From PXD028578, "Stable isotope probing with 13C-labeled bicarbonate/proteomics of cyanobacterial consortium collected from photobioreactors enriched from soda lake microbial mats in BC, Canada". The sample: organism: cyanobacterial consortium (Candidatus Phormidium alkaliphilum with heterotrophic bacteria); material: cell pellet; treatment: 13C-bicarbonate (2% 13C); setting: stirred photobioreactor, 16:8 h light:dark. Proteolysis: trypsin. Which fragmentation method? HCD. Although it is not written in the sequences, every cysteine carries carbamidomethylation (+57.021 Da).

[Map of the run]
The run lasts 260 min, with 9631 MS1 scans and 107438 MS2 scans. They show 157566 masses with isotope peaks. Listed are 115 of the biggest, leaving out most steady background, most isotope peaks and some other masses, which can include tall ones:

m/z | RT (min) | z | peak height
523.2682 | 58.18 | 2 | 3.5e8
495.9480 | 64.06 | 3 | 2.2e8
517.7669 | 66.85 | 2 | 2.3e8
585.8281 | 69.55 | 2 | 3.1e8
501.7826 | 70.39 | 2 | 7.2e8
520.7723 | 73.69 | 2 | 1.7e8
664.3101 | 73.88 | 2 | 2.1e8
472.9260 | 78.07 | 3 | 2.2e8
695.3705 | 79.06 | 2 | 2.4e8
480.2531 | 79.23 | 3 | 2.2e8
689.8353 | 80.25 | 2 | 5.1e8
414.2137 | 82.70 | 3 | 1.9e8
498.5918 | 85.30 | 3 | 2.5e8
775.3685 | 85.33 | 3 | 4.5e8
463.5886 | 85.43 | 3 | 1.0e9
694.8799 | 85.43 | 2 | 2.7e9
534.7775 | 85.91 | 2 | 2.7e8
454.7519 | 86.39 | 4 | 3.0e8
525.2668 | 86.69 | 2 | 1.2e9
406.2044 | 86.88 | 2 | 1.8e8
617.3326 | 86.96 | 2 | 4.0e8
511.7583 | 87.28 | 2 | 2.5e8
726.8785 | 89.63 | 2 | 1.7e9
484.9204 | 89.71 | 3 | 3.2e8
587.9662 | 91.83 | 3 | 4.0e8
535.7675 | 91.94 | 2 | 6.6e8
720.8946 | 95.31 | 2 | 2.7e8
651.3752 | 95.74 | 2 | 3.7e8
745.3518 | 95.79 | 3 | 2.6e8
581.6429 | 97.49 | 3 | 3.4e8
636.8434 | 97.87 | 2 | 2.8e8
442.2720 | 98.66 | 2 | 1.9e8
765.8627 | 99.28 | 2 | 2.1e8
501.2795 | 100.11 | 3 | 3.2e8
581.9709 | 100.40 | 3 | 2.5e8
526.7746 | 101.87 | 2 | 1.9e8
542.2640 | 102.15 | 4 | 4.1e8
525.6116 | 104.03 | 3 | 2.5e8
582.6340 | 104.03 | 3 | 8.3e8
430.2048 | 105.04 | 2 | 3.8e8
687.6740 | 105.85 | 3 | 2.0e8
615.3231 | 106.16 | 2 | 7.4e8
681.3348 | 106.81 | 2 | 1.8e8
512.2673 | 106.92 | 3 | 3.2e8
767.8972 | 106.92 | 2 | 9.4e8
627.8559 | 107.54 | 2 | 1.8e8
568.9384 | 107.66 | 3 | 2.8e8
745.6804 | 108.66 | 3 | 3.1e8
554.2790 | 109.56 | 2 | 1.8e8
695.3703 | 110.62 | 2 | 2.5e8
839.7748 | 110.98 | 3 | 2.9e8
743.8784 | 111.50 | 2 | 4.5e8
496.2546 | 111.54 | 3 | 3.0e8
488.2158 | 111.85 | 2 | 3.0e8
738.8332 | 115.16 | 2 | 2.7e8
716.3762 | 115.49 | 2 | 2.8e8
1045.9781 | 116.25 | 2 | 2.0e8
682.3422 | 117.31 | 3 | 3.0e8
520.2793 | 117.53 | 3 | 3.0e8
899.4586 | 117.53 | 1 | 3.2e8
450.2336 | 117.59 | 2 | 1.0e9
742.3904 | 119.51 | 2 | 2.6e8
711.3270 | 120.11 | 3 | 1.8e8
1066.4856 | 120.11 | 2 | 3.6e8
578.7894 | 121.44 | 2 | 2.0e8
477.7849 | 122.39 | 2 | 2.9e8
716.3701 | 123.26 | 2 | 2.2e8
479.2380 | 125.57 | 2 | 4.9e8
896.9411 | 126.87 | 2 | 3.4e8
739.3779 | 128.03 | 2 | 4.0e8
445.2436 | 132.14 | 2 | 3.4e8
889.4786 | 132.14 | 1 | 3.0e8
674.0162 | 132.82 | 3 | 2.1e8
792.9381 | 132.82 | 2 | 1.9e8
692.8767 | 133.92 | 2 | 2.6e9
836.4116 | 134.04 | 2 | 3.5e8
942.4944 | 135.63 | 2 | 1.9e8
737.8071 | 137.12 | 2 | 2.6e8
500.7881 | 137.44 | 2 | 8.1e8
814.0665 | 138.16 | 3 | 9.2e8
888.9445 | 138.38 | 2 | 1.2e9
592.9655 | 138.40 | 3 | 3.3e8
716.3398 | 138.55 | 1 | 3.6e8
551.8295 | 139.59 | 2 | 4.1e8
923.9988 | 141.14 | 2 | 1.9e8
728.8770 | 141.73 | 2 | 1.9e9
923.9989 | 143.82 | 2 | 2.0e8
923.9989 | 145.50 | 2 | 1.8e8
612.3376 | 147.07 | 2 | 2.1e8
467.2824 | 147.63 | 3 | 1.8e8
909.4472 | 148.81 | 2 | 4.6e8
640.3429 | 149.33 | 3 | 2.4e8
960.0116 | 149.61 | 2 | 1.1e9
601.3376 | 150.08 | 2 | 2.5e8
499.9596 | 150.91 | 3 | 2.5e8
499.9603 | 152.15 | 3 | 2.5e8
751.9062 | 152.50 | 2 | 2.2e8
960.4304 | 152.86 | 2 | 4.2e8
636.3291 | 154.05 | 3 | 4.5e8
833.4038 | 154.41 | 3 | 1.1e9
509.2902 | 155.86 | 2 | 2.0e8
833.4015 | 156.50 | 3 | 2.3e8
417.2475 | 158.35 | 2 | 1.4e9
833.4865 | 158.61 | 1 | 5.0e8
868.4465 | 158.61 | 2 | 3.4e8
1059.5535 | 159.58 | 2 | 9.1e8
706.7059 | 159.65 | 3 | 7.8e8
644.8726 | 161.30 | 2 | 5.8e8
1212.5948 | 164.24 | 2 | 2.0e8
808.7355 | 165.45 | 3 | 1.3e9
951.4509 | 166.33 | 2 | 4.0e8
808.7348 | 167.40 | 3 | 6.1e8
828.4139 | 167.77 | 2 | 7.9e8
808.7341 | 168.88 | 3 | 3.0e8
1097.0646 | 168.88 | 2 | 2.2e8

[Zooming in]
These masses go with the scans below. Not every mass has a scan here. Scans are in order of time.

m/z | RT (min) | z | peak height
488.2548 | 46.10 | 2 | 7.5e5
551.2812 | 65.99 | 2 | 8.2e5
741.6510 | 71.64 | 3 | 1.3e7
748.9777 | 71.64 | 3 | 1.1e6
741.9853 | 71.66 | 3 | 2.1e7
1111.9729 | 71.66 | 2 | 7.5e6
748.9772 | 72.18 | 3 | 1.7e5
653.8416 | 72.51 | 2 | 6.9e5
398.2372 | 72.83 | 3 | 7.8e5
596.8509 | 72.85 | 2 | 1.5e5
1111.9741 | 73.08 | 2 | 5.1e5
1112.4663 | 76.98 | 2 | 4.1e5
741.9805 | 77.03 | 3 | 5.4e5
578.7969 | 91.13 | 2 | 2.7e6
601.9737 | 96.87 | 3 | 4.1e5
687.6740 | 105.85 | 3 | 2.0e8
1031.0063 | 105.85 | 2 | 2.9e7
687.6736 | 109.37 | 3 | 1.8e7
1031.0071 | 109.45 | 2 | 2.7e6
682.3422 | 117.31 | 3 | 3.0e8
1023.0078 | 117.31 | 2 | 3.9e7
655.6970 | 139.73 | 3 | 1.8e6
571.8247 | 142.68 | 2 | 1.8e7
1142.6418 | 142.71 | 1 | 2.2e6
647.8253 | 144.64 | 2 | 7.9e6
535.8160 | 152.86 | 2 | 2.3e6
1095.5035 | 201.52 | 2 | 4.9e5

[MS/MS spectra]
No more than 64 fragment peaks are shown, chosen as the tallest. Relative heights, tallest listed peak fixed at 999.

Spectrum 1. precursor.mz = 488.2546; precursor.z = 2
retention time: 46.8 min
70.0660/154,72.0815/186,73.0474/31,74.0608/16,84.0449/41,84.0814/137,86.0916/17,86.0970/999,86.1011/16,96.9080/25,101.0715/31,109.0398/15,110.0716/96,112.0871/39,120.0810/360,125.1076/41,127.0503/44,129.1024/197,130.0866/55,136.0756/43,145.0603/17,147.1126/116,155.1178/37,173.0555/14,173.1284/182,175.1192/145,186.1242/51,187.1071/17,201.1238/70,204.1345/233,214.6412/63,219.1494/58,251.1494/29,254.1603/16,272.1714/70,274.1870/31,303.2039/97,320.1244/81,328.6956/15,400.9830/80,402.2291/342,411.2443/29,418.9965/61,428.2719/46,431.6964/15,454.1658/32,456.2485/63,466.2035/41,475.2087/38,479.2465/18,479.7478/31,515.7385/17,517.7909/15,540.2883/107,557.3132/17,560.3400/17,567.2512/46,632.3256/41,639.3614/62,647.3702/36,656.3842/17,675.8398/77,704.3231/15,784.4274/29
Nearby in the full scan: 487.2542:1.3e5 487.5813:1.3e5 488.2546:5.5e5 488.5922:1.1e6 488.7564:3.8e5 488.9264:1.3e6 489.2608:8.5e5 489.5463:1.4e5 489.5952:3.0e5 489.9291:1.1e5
Interpretation: GDFVERPR
P(correct): 99%
Ions assigned: 70.0660 P immonium, 72.0815 V immonium, 84.0449 E-H2O immonium, 112.0871 R-NH3 immonium, 120.0810 F immonium, 145.0603 a_2, 173.0555 b_2, 175.1192 y_1, 254.1603 y_2-H2O, 272.1714 y_2, 320.1244 b_3, 328.6956 y_5(2+), 402.2291 y_6(2+), 411.2443 y_3-NH3, 428.2719 y_3, 479.2465 p-H2O(2+), 540.2883 y_4-NH3, 557.3132 y_4, 639.3614 y_5-NH3, 656.3842 y_5

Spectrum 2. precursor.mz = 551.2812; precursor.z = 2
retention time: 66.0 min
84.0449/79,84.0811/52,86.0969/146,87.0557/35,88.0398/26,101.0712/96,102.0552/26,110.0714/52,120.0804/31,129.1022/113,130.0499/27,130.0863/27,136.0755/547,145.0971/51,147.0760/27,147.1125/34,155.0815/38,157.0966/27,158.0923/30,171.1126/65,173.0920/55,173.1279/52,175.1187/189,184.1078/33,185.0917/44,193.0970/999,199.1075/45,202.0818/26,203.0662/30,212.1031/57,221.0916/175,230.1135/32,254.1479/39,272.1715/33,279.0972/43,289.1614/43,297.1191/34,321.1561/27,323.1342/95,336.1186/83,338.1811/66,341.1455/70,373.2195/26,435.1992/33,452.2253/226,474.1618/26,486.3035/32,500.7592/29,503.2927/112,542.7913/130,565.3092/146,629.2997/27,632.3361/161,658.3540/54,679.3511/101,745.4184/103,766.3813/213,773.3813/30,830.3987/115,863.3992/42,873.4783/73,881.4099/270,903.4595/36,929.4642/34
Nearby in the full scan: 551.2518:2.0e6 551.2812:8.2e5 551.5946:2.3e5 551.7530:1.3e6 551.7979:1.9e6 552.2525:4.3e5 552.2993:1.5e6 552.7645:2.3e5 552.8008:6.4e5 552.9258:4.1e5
Interpretation: ATVGDGDITPR
P(correct): 90%
Ions assigned: 86.0969 L/I immonium, 88.0398 D immonium, 145.0971 a_2, 155.0815 b_2-H2O, 158.0923 y_1-NH3, 173.0920 b_2, 175.1187 y_1, 254.1479 b_3-H2O, 272.1715 y_2, 373.2195 y_3, 486.3035 y_4, 658.3540 y_6, 773.3813 y_7, 929.4642 y_9

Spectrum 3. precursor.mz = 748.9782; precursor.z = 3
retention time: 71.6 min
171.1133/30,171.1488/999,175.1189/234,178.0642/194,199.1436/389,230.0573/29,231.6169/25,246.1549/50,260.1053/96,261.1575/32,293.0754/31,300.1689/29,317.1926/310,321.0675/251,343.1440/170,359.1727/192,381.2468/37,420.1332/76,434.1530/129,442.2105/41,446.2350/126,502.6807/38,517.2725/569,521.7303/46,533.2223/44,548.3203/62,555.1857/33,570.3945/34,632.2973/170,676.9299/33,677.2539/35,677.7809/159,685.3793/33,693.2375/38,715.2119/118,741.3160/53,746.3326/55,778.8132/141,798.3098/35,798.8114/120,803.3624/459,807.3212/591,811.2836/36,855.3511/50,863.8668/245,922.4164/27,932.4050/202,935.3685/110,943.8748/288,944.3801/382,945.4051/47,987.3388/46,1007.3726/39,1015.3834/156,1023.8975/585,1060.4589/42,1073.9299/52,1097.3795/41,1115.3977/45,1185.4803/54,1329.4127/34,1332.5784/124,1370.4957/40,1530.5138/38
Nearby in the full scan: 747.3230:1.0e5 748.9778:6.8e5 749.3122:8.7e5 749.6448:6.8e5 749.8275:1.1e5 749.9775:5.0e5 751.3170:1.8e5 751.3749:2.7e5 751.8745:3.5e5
Interpretation: VVCCLGSDGSQQEGNDAEAAR, carrying a sodium ion in place of a proton (+21.982 Da) at an undetermined site
P(correct): 90%
Ions assigned: 171.1133 internal LG, 171.1488 a_2, 175.1189 y_1, 199.1436 b_2, 246.1549 y_2, 260.1053 internal VC, 293.0754 internal CC-CO, 300.1689 y_3-NH3, 317.1926 y_3, 321.0675 internal CC, 359.1727 b_3, 420.1332 internal VCC, 434.1530 internal CCL, 446.2350 y_4, 517.2725 y_5, 521.7303 y_10-H2O(2+), 533.2223 internal VCCL, 632.2973 b_5, 746.3326 y_7, 778.8132 y_15(2+), 798.3098 y_16-H2O(2+), 798.8114 y_16-NH3(2+), 803.3624 y_8, 807.3212 y_16(2+), 855.3511 y_17-NH3(2+), 863.8668 y_17(2+), 932.4050 y_9, 935.3685 y_18-NH3(2+), 943.8748 y_18(2+), 944.3801 y_18(2+) iso1, 1015.3834 y_19-NH3(2+), 1023.8975 y_19(2+), 1060.4589 y_10, 1185.4803 b_11, 1332.5784 y_13

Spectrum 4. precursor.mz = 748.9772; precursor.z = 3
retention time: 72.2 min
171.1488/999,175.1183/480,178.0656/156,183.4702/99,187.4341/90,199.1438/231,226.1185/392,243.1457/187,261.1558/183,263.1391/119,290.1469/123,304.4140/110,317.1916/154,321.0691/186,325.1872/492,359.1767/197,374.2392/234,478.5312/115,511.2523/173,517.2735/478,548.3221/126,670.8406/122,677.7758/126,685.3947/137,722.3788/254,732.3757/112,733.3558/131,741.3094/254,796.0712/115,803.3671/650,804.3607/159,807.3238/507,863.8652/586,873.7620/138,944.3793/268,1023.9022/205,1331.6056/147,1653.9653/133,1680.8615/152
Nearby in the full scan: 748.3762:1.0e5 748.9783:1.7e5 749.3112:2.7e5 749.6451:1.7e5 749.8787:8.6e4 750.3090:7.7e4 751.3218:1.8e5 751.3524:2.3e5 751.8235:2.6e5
Interpretation: VVCCLGSDGSQQEGNDAEAAR with a sodium ion in place of a proton (+21.982 Da) (unlocalised)
P(correct): 40%
Ions assigned: 171.1488 a_2, 175.1183 y_1, 199.1438 b_2, 317.1916 y_3, 321.0691 internal CC, 359.1767 b_3, 517.2735 y_5, 677.7758 y_13(2+), 803.3671 y_8, 807.3238 y_16(2+), 863.8652 y_17(2+), 1023.9022 y_19(2+)

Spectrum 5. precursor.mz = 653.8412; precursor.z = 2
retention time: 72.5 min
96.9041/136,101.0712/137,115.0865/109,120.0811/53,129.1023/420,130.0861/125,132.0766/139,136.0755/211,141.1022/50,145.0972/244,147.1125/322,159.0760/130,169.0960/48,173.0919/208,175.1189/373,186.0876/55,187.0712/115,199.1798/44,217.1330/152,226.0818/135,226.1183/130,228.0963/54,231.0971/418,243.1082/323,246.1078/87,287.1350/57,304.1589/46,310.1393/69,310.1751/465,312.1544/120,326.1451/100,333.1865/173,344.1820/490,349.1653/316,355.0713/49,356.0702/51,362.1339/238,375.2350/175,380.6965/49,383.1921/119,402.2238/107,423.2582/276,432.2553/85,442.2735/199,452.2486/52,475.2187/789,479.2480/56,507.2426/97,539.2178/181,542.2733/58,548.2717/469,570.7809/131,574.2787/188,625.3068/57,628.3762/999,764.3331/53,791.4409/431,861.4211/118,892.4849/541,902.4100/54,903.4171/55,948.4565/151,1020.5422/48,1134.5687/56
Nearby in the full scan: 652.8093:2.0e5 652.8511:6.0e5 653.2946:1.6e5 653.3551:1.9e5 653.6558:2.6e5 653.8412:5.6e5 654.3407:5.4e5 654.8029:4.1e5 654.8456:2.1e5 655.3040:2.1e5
Interpretation: TANQTYPVVGTR
P(correct): 99%
Ions assigned: 101.0712 Q immonium, 136.0755 Y immonium, 145.0972 a_2, 173.0919 b_2, 175.1189 y_1, 287.1350 b_3, 333.1865 y_3, 432.2553 y_4, 628.3762 y_6, 791.4409 y_7, 892.4849 y_8, 1020.5422 y_9

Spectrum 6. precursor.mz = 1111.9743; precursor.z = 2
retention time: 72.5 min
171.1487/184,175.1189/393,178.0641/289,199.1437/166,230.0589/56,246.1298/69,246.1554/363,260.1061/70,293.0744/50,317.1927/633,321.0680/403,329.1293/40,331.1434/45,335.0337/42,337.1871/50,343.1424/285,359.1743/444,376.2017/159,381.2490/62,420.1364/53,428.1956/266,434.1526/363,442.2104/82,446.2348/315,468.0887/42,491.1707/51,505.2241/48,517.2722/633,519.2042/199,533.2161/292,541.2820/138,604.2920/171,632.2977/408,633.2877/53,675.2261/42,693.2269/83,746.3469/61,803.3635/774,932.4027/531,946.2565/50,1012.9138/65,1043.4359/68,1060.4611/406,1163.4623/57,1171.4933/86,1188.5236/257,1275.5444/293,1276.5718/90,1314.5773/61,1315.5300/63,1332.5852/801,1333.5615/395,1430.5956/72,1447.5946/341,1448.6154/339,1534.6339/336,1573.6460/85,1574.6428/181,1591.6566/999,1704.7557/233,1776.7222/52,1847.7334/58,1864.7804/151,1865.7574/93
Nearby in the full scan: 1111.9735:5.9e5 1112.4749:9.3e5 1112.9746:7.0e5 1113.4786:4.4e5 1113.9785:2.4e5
Relative to scan 3, this peptide measures about 21.98 Da lighter. Recurring here: that scan's y_3, y_4, y_5, y_7, y_8, y_9, y_10 and y_13. Shifted by that mass, divided by the ion's charge: that scan's y_19(2+) to 1012.9138.
Interpretation: VVCCLGSDGSQQEGNDAEAAR
P(correct): 99%
Ions assigned: 171.1487 a_2, 175.1189 y_1, 199.1437 b_2, 246.1554 y_2, 260.1061 internal VC, 293.0744 internal CC-CO, 317.1927 y_3, 321.0680 internal CC, 331.1434 internal CLG, 359.1743 b_3, 420.1364 internal VCC, 434.1526 internal CCL, 446.2348 y_4, 491.1707 internal CCLG, 517.2722 y_5, 519.2042 b_4, 604.2920 a_5, 632.2977 b_5, 746.3469 y_7, 803.3635 y_8, 932.4027 y_9, 1012.9138 y_19(2+), 1043.4359 y_10-NH3, 1060.4611 y_10, 1163.4623 b_11, 1171.4933 y_11-NH3, 1188.5236 y_11, 1275.5444 y_12, 1314.5773 y_13-H2O, 1315.5300 y_13-NH3, 1332.5852 y_13, 1430.5956 y_14-NH3, 1447.5946 y_14, 1534.6339 y_15, 1573.6460 b_15-H2O, 1574.6428 b_15-NH3, 1591.6566 b_15, 1704.7557 y_17, 1847.7334 y_18-NH3, 1864.7804 y_18

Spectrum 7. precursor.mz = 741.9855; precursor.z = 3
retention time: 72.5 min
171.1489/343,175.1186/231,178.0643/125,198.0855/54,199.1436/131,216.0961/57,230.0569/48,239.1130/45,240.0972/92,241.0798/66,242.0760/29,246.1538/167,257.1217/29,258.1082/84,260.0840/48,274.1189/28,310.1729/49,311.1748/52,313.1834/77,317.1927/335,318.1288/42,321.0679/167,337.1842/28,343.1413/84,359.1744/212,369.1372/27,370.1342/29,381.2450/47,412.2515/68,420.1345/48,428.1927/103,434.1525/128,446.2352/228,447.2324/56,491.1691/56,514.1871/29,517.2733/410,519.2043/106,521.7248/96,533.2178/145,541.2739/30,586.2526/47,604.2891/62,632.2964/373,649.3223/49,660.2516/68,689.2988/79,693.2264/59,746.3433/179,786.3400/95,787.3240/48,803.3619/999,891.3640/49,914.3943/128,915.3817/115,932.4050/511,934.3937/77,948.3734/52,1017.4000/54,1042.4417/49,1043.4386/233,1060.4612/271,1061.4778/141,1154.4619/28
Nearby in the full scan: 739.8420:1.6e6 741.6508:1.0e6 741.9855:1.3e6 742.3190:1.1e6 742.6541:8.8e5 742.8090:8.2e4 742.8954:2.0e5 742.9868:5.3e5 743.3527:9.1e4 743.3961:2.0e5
Interpretation: VVCCLGSDGSQQEGNDAEAAR at M+1
P(correct): 99%
Ions assigned: 171.1489 a_2, 175.1186 y_1, 198.0855 internal SQ-H2O, 199.1436 b_2, 216.0961 internal SQ, 240.0972 internal QE-H2O, 246.1538 y_2, 257.1217 internal QQ, 258.1082 internal QE, 274.1189 internal CL, 317.1927 y_3, 321.0679 internal CC, 359.1744 b_3, 420.1345 internal VCC, 434.1525 internal CCL, 446.2352 y_4, 517.2733 y_5, 519.2043 b_4, 521.7248 y_10-H2O(2+), 533.2178 internal VCCL, 586.2526 y_11-NH3(2+), 746.3433 y_7, 786.3400 y_8-NH3, 787.3240 y_16-H2O(2+), 803.3619 y_8, 891.3640 b_8, 914.3943 y_9-H2O, 915.3817 y_9-NH3, 932.4050 y_9, 1043.4386 y_10-NH3, 1060.4612 y_10

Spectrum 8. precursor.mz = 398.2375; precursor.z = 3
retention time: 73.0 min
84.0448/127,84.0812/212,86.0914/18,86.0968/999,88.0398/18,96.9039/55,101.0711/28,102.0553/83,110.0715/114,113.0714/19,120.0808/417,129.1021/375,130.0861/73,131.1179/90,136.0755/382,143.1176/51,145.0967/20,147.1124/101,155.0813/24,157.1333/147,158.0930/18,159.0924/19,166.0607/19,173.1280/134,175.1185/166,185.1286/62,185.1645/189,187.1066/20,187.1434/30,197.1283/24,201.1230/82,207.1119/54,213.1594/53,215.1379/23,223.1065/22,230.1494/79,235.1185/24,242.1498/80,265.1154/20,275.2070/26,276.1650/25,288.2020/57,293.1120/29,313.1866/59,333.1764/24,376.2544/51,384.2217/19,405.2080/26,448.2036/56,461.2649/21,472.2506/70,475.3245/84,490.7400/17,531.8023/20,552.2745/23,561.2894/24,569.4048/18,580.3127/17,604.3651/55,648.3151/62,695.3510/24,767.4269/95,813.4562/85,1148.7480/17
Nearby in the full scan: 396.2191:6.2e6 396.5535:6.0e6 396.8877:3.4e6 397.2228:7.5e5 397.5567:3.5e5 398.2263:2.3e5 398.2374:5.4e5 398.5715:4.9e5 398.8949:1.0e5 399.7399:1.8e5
Interpretation: LQALYEVTKK
P(correct): 99%
Ions assigned: 84.0448 E-H2O immonium, 84.0812 K-NH3 immonium, 86.0968 L/I immonium, 101.0711 Q immonium, 102.0553 E immonium, 129.1021 y_1-H2O, 130.0861 y_1-NH3, 136.0755 Y immonium, 147.1124 y_1, 242.1498 b_2, 275.2070 y_2, 313.1866 b_3, 376.2544 y_3, 384.2217 y_6(2+), 475.3245 y_4, 604.3651 y_5, 767.4269 y_6

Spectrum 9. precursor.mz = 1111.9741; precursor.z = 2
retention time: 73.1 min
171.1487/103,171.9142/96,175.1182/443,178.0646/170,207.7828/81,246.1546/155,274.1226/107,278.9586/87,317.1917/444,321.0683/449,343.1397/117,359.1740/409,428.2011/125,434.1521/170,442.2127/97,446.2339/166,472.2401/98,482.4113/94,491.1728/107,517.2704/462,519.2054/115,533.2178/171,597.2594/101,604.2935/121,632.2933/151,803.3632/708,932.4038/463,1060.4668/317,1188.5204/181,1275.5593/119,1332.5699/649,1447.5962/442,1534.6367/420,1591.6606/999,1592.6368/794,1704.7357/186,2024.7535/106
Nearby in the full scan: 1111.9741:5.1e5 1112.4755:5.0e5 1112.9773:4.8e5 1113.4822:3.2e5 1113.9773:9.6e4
Same precursor as scan 6. Shared peaks include that scan's y_9, y_10, y_11, y_12, y_13, y_14, y_15 and y_17.
Interpretation: VVCCLGSDGSQQEGNDAEAAR
P(correct): 99%
Ions assigned: 171.1487 a_2, 175.1182 y_1, 246.1546 y_2, 274.1226 internal CL, 317.1917 y_3, 321.0683 internal CC, 359.1740 b_3, 434.1521 internal CCL, 446.2339 y_4, 491.1728 internal CCLG, 517.2704 y_5, 519.2054 b_4, 533.2178 internal VCCL, 604.2935 a_5, 632.2933 b_5, 803.3632 y_8, 932.4038 y_9, 1060.4668 y_10, 1188.5204 y_11, 1275.5593 y_12, 1332.5699 y_13, 1447.5962 y_14, 1534.6367 y_15, 1591.6606 b_15, 1704.7357 y_17

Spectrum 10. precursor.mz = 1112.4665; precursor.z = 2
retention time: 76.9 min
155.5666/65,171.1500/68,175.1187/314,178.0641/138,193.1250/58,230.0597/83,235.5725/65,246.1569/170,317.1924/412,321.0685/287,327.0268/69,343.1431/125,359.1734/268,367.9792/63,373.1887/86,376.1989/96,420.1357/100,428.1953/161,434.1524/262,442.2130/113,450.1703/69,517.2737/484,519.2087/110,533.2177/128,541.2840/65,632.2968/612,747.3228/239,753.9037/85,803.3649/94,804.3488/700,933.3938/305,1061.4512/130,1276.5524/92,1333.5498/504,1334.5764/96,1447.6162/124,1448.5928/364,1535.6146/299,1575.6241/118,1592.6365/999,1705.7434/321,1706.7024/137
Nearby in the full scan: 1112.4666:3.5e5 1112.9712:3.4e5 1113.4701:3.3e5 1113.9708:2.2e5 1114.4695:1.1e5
Relative to scan 6, this peptide measures about 0.98 Da heavier. Recurring here: scan 6's b_3, b_4, b_5, y_1, y_2, y_3 and y_5. Shifted by that mass: scan 6's b_15 to 1592.6365, y_7 to 747.3228, y_8 to 804.3488, y_9 to 933.3938, y_10 to 1061.4512.
Interpretation: VVCCLGSDGSQQEGN[Deamidated]DAEAAR
P(correct): 98%
Ions assigned: 171.1500 a_2, 175.1187 y_1, 246.1569 y_2, 317.1924 y_3, 321.0685 internal CC, 359.1734 b_3, 420.1357 internal VCC, 434.1524 internal CCL, 517.2737 y_5, 519.2087 b_4, 632.2968 b_5, 747.3228 y_7, 804.3488 y_8, 933.3938 y_9, 1061.4512 y_10, 1276.5524 y_12, 1333.5498 y_13, 1448.5928 y_14, 1535.6146 y_15, 1575.6241 b_15-NH3, 1592.6365 b_15, 1705.7434 y_17

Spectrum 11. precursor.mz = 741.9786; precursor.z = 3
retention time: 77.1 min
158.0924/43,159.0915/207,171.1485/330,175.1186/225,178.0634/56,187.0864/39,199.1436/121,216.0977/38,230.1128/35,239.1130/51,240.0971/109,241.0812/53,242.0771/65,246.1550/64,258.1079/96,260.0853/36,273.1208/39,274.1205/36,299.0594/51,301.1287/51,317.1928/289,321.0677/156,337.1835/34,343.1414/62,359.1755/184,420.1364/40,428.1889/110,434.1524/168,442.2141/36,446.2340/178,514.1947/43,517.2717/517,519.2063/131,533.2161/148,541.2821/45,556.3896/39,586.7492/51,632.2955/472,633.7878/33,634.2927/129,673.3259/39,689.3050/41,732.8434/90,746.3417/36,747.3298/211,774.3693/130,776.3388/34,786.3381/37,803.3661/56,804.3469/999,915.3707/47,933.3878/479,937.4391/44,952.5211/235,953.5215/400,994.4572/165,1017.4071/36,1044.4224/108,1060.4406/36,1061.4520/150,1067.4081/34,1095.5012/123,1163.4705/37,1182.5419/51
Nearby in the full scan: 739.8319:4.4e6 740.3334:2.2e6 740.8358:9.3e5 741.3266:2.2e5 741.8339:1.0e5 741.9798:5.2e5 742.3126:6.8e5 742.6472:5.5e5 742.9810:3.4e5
The same neutral mass as scan 10, in a different charge state and at about the same time. The peaks in common include scan 10's y_1, y_2, y_3, y_5, y_7, y_8, y_9 and y_10.
Interpretation: VVCCLGSDGSQQEGN[Deamidated]DAEAAR
P(correct): 98%
Ions assigned: 158.0924 y_1-NH3, 171.1485 a_2, 175.1186 y_1, 199.1436 b_2, 216.0977 internal SQ, 230.1128 internal QE-CO, 240.0971 internal QE-H2O, 242.0771 internal GSD-H2O, 246.1550 y_2, 258.1079 internal QE, 260.0853 internal GSD, 273.1208 internal GSQ, 274.1205 internal CL, 317.1928 y_3, 321.0677 internal CC, 359.1755 b_3, 420.1364 internal VCC, 434.1524 internal CCL, 446.2340 y_4, 517.2717 y_5, 519.2063 b_4, 533.2161 internal VCCL, 586.7492 y_11-NH3(2+), 632.2955 b_5, 689.3050 b_6, 747.3298 y_7, 776.3388 b_7, 786.3381 y_8-H2O, 804.3469 y_8, 915.3707 y_9-H2O, 933.3878 y_9, 1017.4071 b_10-H2O, 1044.4224 y_10-NH3, 1061.4520 y_10, 1163.4705 b_11

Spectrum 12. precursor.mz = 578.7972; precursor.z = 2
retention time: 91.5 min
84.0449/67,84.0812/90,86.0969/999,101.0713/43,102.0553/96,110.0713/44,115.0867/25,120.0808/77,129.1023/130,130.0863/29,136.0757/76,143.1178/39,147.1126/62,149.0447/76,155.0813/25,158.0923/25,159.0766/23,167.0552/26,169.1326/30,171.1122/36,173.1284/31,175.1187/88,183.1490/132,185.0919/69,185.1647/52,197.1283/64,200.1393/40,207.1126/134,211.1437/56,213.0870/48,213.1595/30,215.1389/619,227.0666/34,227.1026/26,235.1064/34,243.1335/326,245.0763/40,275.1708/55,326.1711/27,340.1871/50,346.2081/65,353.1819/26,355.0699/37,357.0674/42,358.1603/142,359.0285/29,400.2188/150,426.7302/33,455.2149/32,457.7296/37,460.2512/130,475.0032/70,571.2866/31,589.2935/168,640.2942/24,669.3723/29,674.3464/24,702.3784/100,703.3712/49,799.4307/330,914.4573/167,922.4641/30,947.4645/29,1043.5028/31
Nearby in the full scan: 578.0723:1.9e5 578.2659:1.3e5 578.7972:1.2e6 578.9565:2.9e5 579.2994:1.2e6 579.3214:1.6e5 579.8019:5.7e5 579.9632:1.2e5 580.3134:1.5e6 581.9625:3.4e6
Interpretation: LEDPLENAGAK
P(correct): 99%
Ions assigned: 84.0449 E-H2O immonium, 84.0812 K-NH3 immonium, 86.0969 L/I immonium, 102.0553 E immonium, 129.1023 y_1-H2O, 130.0863 y_1-NH3, 147.1126 y_1, 183.1490 internal PL-CO, 185.0919 internal DP-CO, 200.1393 y_2-H2O, 211.1437 internal PL, 213.0870 internal DP, 215.1389 a_2, 227.0666 internal ED-H2O, 243.1335 b_2, 245.0763 internal ED, 275.1708 y_3, 326.1711 internal DPL, 340.1871 internal PLE, 346.2081 y_4, 358.1603 b_3, 400.2188 y_8(2+), 455.2149 b_4, 457.7296 y_9(2+), 460.2512 y_5, 571.2866 y_6-H2O, 589.2935 y_6, 702.3784 y_7, 799.4307 y_8, 914.4573 y_9, 1043.5028 y_10

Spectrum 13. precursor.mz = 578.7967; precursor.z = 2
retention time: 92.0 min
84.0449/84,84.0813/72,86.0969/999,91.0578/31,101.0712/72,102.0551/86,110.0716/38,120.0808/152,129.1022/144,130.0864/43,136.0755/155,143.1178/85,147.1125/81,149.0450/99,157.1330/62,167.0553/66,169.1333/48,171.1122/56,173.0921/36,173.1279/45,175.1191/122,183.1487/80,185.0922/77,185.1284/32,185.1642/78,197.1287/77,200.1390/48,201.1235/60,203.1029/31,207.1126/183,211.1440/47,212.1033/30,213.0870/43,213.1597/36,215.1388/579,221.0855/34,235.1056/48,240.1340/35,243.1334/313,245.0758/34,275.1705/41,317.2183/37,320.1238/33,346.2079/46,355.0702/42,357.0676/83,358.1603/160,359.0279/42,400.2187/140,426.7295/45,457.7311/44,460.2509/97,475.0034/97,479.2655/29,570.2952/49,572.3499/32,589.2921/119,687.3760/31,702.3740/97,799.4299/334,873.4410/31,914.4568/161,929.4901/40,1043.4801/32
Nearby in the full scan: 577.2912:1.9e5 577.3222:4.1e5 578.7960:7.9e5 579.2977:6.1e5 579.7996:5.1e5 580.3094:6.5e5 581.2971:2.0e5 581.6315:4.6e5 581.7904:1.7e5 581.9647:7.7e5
Same precursor as scan 12. Shared peaks include scan 12's y_4, y_5, y_6, y_7, y_8, y_8(2+), y_9 and y_9(2+).
Interpretation: LEDPLENAGAK
P(correct): 99%
Ions assigned: 84.0449 E-H2O immonium, 84.0813 K-NH3 immonium, 86.0969 L/I immonium, 102.0551 E immonium, 129.1022 y_1-H2O, 130.0864 y_1-NH3, 147.1125 y_1, 183.1487 internal PL-CO, 185.0922 internal DP-CO, 200.1390 y_2-H2O, 201.1235 y_2-NH3, 211.1440 internal PL, 213.0870 internal DP, 215.1388 a_2, 243.1334 b_2, 245.0758 internal ED, 275.1705 y_3, 346.2079 y_4, 358.1603 b_3, 400.2187 y_8(2+), 457.7311 y_9(2+), 460.2509 y_5, 589.2921 y_6, 702.3740 y_7, 799.4299 y_8, 914.4568 y_9

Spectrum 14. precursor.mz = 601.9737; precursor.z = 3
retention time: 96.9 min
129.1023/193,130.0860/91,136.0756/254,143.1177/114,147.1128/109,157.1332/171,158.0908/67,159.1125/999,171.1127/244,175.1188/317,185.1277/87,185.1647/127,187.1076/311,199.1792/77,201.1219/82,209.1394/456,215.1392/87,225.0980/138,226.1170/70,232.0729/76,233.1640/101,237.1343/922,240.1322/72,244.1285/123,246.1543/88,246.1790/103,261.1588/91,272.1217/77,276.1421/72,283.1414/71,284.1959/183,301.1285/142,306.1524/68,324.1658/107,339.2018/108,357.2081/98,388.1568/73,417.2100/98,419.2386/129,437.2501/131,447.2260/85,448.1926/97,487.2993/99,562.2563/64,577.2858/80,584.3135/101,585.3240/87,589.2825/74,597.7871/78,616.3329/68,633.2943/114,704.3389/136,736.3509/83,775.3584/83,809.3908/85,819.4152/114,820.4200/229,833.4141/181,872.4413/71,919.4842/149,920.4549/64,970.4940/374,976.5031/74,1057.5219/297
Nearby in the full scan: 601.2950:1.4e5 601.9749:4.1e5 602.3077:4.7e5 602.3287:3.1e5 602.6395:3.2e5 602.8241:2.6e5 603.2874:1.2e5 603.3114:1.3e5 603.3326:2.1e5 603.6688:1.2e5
Interpretation: SVIFYHSPEQEQIAR
P(correct): 99%
Ions assigned: 136.0756 Y immonium, 158.0908 y_1-NH3, 159.1125 a_2, 175.1188 y_1, 187.1076 b_2, 246.1543 y_2, 388.1568 internal YHS, 448.1926 internal FYH, 487.2993 y_4, 589.2825 y_10-NH3(2+), 597.7871 y_10(2+), 616.3329 y_5, 809.3908 y_13(2+), 970.4940 y_8, 1057.5219 y_9

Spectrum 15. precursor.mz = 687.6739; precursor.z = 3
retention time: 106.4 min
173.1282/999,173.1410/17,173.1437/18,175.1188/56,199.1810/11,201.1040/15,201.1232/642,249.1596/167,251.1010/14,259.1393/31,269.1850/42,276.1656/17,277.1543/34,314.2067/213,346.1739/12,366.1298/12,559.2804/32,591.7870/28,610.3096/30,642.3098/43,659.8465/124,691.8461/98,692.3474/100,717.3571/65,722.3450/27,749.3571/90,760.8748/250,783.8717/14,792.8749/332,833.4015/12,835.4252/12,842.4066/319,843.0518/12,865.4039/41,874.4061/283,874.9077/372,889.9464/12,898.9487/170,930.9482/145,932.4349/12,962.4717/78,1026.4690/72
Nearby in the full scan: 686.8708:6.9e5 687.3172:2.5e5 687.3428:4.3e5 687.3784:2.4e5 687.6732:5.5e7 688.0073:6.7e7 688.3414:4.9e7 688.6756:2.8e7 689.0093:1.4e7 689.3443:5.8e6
Interpretation: SLLYSDITRPGGNM[Oxidation]YTTR
P(correct): 90%
Ions assigned: 173.1282 a_2, 175.1188 y_1, 201.1232 b_2, 249.1596 internal LY-CO, 251.1010 internal YS, 259.1393 y_2-NH3, 276.1656 y_2, 277.1543 internal LY, 314.2067 b_3, 366.1298 internal YSD, 659.8465 y_12-CH4SO(2+), 691.8461 y_12(2+), 692.3474 y_12(2+) iso1, 717.3571 y_13-CH4SO(2+), 749.3571 y_13(2+), 760.8748 y_14-CH4SO(2+), 783.8717 y_14-H2O(2+), 792.8749 y_14(2+), 842.4066 y_15-CH4SO(2+), 865.4039 y_15-H2O(2+), 874.4061 y_15(2+), 874.9077 y_15(2+) iso1, 898.9487 y_16-CH4SO(2+), 930.9482 y_16(2+)

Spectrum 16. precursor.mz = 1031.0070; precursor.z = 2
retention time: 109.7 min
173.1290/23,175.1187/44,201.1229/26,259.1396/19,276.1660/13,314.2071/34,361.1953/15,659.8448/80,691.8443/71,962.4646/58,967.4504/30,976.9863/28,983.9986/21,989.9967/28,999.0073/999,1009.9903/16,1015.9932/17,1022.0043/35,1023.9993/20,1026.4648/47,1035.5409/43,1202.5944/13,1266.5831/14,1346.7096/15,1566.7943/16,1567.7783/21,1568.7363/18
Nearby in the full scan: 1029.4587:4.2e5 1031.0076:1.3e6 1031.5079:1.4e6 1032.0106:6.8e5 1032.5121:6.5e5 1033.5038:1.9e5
The same neutral mass as scan 15, at another charge, but 3 min later. Recurring here: that scan's b_2, b_3, y_1, y_2 and y_12(2+).
Interpretation: SLLYSDITRPGGNM[Oxidation]YTTR
P(correct): 90%
Ions assigned: 173.1290 a_2, 175.1187 y_1, 201.1229 b_2, 259.1396 y_2-NH3, 276.1660 y_2, 314.2071 b_3, 659.8448 y_12-CH4SO(2+), 691.8443 y_12(2+), 999.0073 p-CH4SO(2+), 1022.0043 p-H2O(2+)

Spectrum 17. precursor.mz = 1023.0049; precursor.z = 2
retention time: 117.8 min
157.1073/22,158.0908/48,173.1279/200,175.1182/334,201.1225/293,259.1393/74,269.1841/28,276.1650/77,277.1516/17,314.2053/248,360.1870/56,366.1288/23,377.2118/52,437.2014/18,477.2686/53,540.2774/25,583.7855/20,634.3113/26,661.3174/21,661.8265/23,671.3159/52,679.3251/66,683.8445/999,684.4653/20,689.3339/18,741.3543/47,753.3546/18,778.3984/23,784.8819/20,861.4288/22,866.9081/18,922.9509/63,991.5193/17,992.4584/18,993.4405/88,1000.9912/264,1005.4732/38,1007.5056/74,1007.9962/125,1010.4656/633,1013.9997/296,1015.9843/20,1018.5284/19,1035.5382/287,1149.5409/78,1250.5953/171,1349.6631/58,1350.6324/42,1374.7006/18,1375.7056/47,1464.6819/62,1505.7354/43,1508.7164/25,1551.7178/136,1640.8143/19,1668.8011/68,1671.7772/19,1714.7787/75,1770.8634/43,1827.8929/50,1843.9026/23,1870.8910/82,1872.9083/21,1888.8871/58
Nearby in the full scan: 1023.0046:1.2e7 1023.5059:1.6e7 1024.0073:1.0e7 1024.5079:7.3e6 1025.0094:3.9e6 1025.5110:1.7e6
Relative to scan 16, this peptide measures about 16.00 Da lighter. The peaks in common include that scan's b_2, b_3, y_1 and y_2. Moved by the same mass, divided by the ion's charge: scan 16's y_12(2+) to 683.8445.
Interpretation: SLLYSDITRPGGNMYTTR
P(correct): 99%
Ions assigned: 157.1073 y_1-H2O, 158.0908 y_1-NH3, 173.1279 a_2, 175.1182 y_1, 201.1225 b_2, 259.1393 y_2-NH3, 276.1650 y_2, 277.1516 internal LY, 314.2053 b_3, 360.1870 y_3-NH3, 366.1288 internal YSD, 377.2118 y_3, 477.2686 b_4, 540.2774 y_4, 661.3174 b_6-H2O, 671.3159 y_5, 679.3251 b_6, 683.8445 y_12(2+), 741.3543 y_13(2+), 784.8819 y_14(2+), 922.9509 y_16(2+), 1013.9997 p-H2O(2+), 1349.6631 y_12-NH3, 1374.7006 b_13, 1464.6819 y_13-NH3, 1505.7354 b_14, 1551.7178 y_14-NH3, 1668.8011 b_15, 1714.7787 y_15-NH3, 1870.8910 b_17

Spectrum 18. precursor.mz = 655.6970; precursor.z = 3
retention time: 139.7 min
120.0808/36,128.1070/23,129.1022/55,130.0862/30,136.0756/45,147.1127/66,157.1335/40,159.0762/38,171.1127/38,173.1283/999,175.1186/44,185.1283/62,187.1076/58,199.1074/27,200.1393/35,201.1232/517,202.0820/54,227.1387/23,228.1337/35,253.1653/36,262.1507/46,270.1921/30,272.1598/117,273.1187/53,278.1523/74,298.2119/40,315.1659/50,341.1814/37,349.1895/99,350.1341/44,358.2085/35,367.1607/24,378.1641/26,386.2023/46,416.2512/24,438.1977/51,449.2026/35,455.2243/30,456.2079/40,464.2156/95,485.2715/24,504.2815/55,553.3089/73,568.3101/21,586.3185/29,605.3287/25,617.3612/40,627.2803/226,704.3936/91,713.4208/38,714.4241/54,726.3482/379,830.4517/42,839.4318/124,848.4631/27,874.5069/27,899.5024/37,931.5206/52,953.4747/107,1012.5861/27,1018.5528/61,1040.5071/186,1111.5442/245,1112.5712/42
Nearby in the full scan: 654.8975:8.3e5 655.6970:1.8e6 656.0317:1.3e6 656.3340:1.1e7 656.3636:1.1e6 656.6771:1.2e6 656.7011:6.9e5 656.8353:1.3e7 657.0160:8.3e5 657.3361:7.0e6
Interpretation: LRPGEPPTVSGGLSLLESR
P(correct): 90%
Ions assigned: 175.1186 y_1, 253.1653 b_2-NH3, 262.1507 y_2, 270.1921 b_2, 504.2815 y_4, 553.3089 b_5, 617.3612 y_5, 704.3936 y_6, 830.4517 b_8-H2O, 848.4631 b_8, 874.5069 y_8, 931.5206 y_9, 1018.5528 y_10

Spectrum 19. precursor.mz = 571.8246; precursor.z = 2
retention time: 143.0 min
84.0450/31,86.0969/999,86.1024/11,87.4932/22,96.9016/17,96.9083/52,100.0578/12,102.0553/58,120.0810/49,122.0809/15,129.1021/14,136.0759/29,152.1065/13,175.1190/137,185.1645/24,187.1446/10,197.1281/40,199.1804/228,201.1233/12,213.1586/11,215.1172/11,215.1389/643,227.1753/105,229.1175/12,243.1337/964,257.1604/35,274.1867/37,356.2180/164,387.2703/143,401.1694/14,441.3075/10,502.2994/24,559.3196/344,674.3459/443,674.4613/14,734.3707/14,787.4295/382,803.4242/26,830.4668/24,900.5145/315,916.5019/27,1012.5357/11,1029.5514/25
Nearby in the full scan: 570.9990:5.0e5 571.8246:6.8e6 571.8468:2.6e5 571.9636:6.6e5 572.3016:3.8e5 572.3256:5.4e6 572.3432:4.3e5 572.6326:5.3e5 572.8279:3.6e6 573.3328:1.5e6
Interpretation: LEILDGDIVR
P(correct): 99%
Ions assigned: 84.0450 E-H2O immonium, 86.0969 L/I immonium, 102.0553 E immonium, 175.1190 y_1, 185.1645 internal IV-CO, 199.1804 internal IL-CO, 201.1233 internal LD-CO, 213.1586 internal IV, 215.1389 a_2, 227.1753 internal IL, 229.1175 internal LD, 243.1337 b_2, 257.1604 y_2-NH3, 274.1867 y_2, 356.2180 b_3, 387.2703 y_3, 401.1694 internal LDGD, 502.2994 y_4, 559.3196 y_5, 674.3459 y_6, 787.4295 y_7, 900.5145 y_8, 1012.5357 y_9-NH3, 1029.5514 y_9

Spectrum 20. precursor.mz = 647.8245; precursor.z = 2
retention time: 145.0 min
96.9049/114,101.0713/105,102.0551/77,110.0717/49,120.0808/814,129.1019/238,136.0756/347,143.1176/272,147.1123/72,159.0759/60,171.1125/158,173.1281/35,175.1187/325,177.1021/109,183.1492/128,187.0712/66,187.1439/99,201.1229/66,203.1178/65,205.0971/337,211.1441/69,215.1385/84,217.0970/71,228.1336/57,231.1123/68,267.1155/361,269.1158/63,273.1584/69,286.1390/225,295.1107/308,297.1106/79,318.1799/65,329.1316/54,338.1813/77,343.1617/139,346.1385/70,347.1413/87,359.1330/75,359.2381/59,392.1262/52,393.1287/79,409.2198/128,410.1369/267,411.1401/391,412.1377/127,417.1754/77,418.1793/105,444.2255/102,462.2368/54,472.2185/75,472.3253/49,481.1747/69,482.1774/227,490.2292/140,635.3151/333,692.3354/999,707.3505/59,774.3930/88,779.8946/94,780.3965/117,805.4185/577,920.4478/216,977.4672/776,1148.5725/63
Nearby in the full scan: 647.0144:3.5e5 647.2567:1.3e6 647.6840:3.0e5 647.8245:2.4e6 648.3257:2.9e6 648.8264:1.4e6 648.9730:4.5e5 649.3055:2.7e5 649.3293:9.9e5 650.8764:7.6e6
Interpretation: FGIGDLGPEAYR
P(correct): 99%
Ions assigned: 102.0551 E immonium, 120.0808 F immonium, 136.0756 Y immonium, 143.1176 internal GI-CO, 171.1125 internal GI, 175.1187 y_1, 177.1021 a_2, 205.0971 b_2, 228.1336 internal GIG, 286.1390 internal IGD, 318.1799 b_3, 338.1813 y_2, 343.1617 internal GIGD, 409.2198 y_3, 462.2368 a_5, 472.2185 b_5-H2O, 490.2292 b_5, 635.3151 y_5, 692.3354 y_6, 805.4185 y_7, 920.4478 y_8, 977.4672 y_9

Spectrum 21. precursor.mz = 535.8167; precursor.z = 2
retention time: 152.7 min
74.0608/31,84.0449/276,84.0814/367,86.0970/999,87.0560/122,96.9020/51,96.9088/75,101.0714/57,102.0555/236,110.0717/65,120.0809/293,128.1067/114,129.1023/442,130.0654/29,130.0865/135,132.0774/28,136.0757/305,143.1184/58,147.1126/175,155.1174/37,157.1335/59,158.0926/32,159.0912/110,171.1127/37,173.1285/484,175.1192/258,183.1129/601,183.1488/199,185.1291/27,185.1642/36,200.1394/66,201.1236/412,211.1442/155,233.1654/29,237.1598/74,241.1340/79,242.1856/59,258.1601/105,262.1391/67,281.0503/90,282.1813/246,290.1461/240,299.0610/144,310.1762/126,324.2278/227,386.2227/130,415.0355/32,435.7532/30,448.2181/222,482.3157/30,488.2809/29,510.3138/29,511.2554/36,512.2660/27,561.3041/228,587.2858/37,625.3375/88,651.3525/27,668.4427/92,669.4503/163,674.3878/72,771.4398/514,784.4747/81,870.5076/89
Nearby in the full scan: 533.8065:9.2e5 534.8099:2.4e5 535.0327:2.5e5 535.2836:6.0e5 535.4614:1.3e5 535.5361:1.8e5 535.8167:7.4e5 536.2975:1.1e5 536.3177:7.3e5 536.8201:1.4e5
Interpretation: VTVPILWDK
P(correct): 99%
Ions assigned: 74.0608 T immonium, 84.0814 K-NH3 immonium, 86.0970 L/I immonium, 129.1023 y_1-H2O, 130.0865 y_1-NH3, 147.1126 y_1, 159.0912 W immonium, 173.1285 a_2, 183.1129 b_2-H2O, 183.1488 internal PI-CO, 201.1236 b_2, 211.1442 internal PI, 262.1391 y_2, 282.1813 b_3-H2O, 324.2278 internal PIL, 386.2227 y_6(2+), 435.7532 y_7(2+), 448.2181 y_3, 561.3041 y_4, 625.3375 internal PILWD, 674.3878 y_5, 771.4398 y_6, 870.5076 y_7

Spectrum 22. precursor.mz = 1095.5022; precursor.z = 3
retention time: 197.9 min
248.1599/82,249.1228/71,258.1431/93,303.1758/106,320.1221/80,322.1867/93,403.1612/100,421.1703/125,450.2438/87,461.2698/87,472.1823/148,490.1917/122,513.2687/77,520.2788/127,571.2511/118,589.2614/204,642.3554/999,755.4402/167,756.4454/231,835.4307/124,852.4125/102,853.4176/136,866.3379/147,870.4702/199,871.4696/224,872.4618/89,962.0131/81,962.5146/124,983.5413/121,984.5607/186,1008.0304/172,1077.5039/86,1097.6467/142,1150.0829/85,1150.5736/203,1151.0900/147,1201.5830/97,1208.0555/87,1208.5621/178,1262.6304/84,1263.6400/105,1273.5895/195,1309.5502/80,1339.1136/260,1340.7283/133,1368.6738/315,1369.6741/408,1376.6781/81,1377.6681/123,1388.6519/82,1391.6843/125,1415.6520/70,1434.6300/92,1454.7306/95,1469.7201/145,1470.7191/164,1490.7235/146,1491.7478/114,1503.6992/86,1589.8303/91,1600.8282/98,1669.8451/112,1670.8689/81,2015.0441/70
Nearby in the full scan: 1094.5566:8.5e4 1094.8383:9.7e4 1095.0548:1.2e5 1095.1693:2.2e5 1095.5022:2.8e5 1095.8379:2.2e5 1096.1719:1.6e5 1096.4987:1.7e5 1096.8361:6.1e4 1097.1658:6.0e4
Interpretation: NGFTSVMMDGSLEEDAKTPASFEYN[Deamidated]VNVTK at M+2
P(correct): 80%
Ions assigned: 248.1599 y_2, 403.1612 b_4-NH3, 461.2698 y_4, 490.1917 b_5-NH3, 589.2614 b_6-NH3, 835.4307 y_15(2+), 1150.5736 y_21(2+), 1201.5830 y_10, 1208.0555 y_22(2+), 1208.5621 y_22(2+) iso1, 1273.5895 y_23(2+), 1339.1136 y_24(2+), 1369.6741 y_12, 1388.6519 y_25(2+), 1470.7191 y_13, 1669.8451 y_15

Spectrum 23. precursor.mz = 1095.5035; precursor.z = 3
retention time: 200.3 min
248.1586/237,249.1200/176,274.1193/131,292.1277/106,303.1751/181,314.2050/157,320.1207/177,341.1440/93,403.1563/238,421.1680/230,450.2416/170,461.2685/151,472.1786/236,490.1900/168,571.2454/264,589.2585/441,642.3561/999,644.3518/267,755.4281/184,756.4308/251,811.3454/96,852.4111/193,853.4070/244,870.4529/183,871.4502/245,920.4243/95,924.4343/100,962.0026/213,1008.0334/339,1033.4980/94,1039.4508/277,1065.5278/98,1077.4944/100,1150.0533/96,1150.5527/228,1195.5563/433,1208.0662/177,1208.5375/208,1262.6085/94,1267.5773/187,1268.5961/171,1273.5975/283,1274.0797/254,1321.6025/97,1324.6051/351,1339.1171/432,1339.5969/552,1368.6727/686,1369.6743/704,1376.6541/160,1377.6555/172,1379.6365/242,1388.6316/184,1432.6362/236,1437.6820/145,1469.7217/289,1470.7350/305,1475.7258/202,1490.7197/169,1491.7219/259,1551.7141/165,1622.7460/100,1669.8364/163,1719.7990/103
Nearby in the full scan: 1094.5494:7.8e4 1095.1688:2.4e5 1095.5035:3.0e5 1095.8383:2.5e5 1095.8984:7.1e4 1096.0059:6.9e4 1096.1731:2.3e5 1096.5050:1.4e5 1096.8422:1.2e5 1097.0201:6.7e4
Interpretation: N[Deamidated]GFTSVMMDGSLEEDAKTPASFEYNVNVTK at M+2
P(correct): 60%
Ions assigned: 248.1586 y_2, 292.1277 a_3, 320.1207 b_3, 403.1563 b_4-H2O, 421.1680 b_4, 461.2685 y_4, 490.1900 b_5-H2O, 589.2585 b_6-H2O, 1150.0533 y_21(2+), 1150.5527 y_21(2+) iso1, 1368.6727 y_12, 1369.6743 y_12 iso1, 1379.6365 y_25-NH3(2+), 1469.7217 y_13, 1470.7350 y_13 iso1

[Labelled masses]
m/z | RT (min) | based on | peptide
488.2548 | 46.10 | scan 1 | GDFVERPR
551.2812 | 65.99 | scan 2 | ATVGDGDITPR
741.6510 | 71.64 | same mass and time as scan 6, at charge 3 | VVCCLGSDGSQQEGNDAEAAR
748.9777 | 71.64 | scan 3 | VVCCLGSDGSQQEGNDAEAAR + a sodium ion in place of a proton (+21.982 Da) (site open)
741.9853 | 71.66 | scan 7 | VVCCLGSDGSQQEGNDAEAAR at M+1
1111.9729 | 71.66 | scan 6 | VVCCLGSDGSQQEGNDAEAAR
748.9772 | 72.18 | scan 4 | VVCCLGSDGSQQEGNDAEAAR + a sodium ion in place of a proton (+21.982 Da) (site open) (only a guess)
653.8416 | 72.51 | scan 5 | TANQTYPVVGTR
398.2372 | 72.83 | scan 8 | LQALYEVTKK
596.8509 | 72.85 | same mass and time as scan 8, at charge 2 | LQALYEVTKK
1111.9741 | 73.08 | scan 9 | VVCCLGSDGSQQEGNDAEAAR
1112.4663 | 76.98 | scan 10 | VVCCLGSDGSQQEGN[Deamidated]DAEAAR
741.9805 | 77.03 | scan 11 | VVCCLGSDGSQQEGN[Deamidated]DAEAAR
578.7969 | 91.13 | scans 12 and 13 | LEDPLENAGAK
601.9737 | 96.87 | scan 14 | SVIFYHSPEQEQIAR
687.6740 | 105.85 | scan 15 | SLLYSDITRPGGNM[Oxidation]YTTR
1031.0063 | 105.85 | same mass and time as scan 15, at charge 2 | SLLYSDITRPGGNM[Oxidation]YTTR
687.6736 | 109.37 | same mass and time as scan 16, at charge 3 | SLLYSDITRPGGNM[Oxidation]YTTR
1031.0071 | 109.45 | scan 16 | SLLYSDITRPGGNM[Oxidation]YTTR
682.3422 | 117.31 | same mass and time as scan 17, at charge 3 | SLLYSDITRPGGNMYTTR
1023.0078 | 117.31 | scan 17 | SLLYSDITRPGGNMYTTR
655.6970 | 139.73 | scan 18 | LRPGEPPTVSGGLSLLESR
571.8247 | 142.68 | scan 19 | LEILDGDIVR
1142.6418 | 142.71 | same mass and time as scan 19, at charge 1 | LEILDGDIVR
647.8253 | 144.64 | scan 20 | FGIGDLGPEAYR
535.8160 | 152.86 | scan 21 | VTVPILWDK
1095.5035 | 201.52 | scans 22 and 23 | NGFTSVMMDGSLEEDAKTPASFEYN[Deamidated]VNVTK at M+2 (uncertain)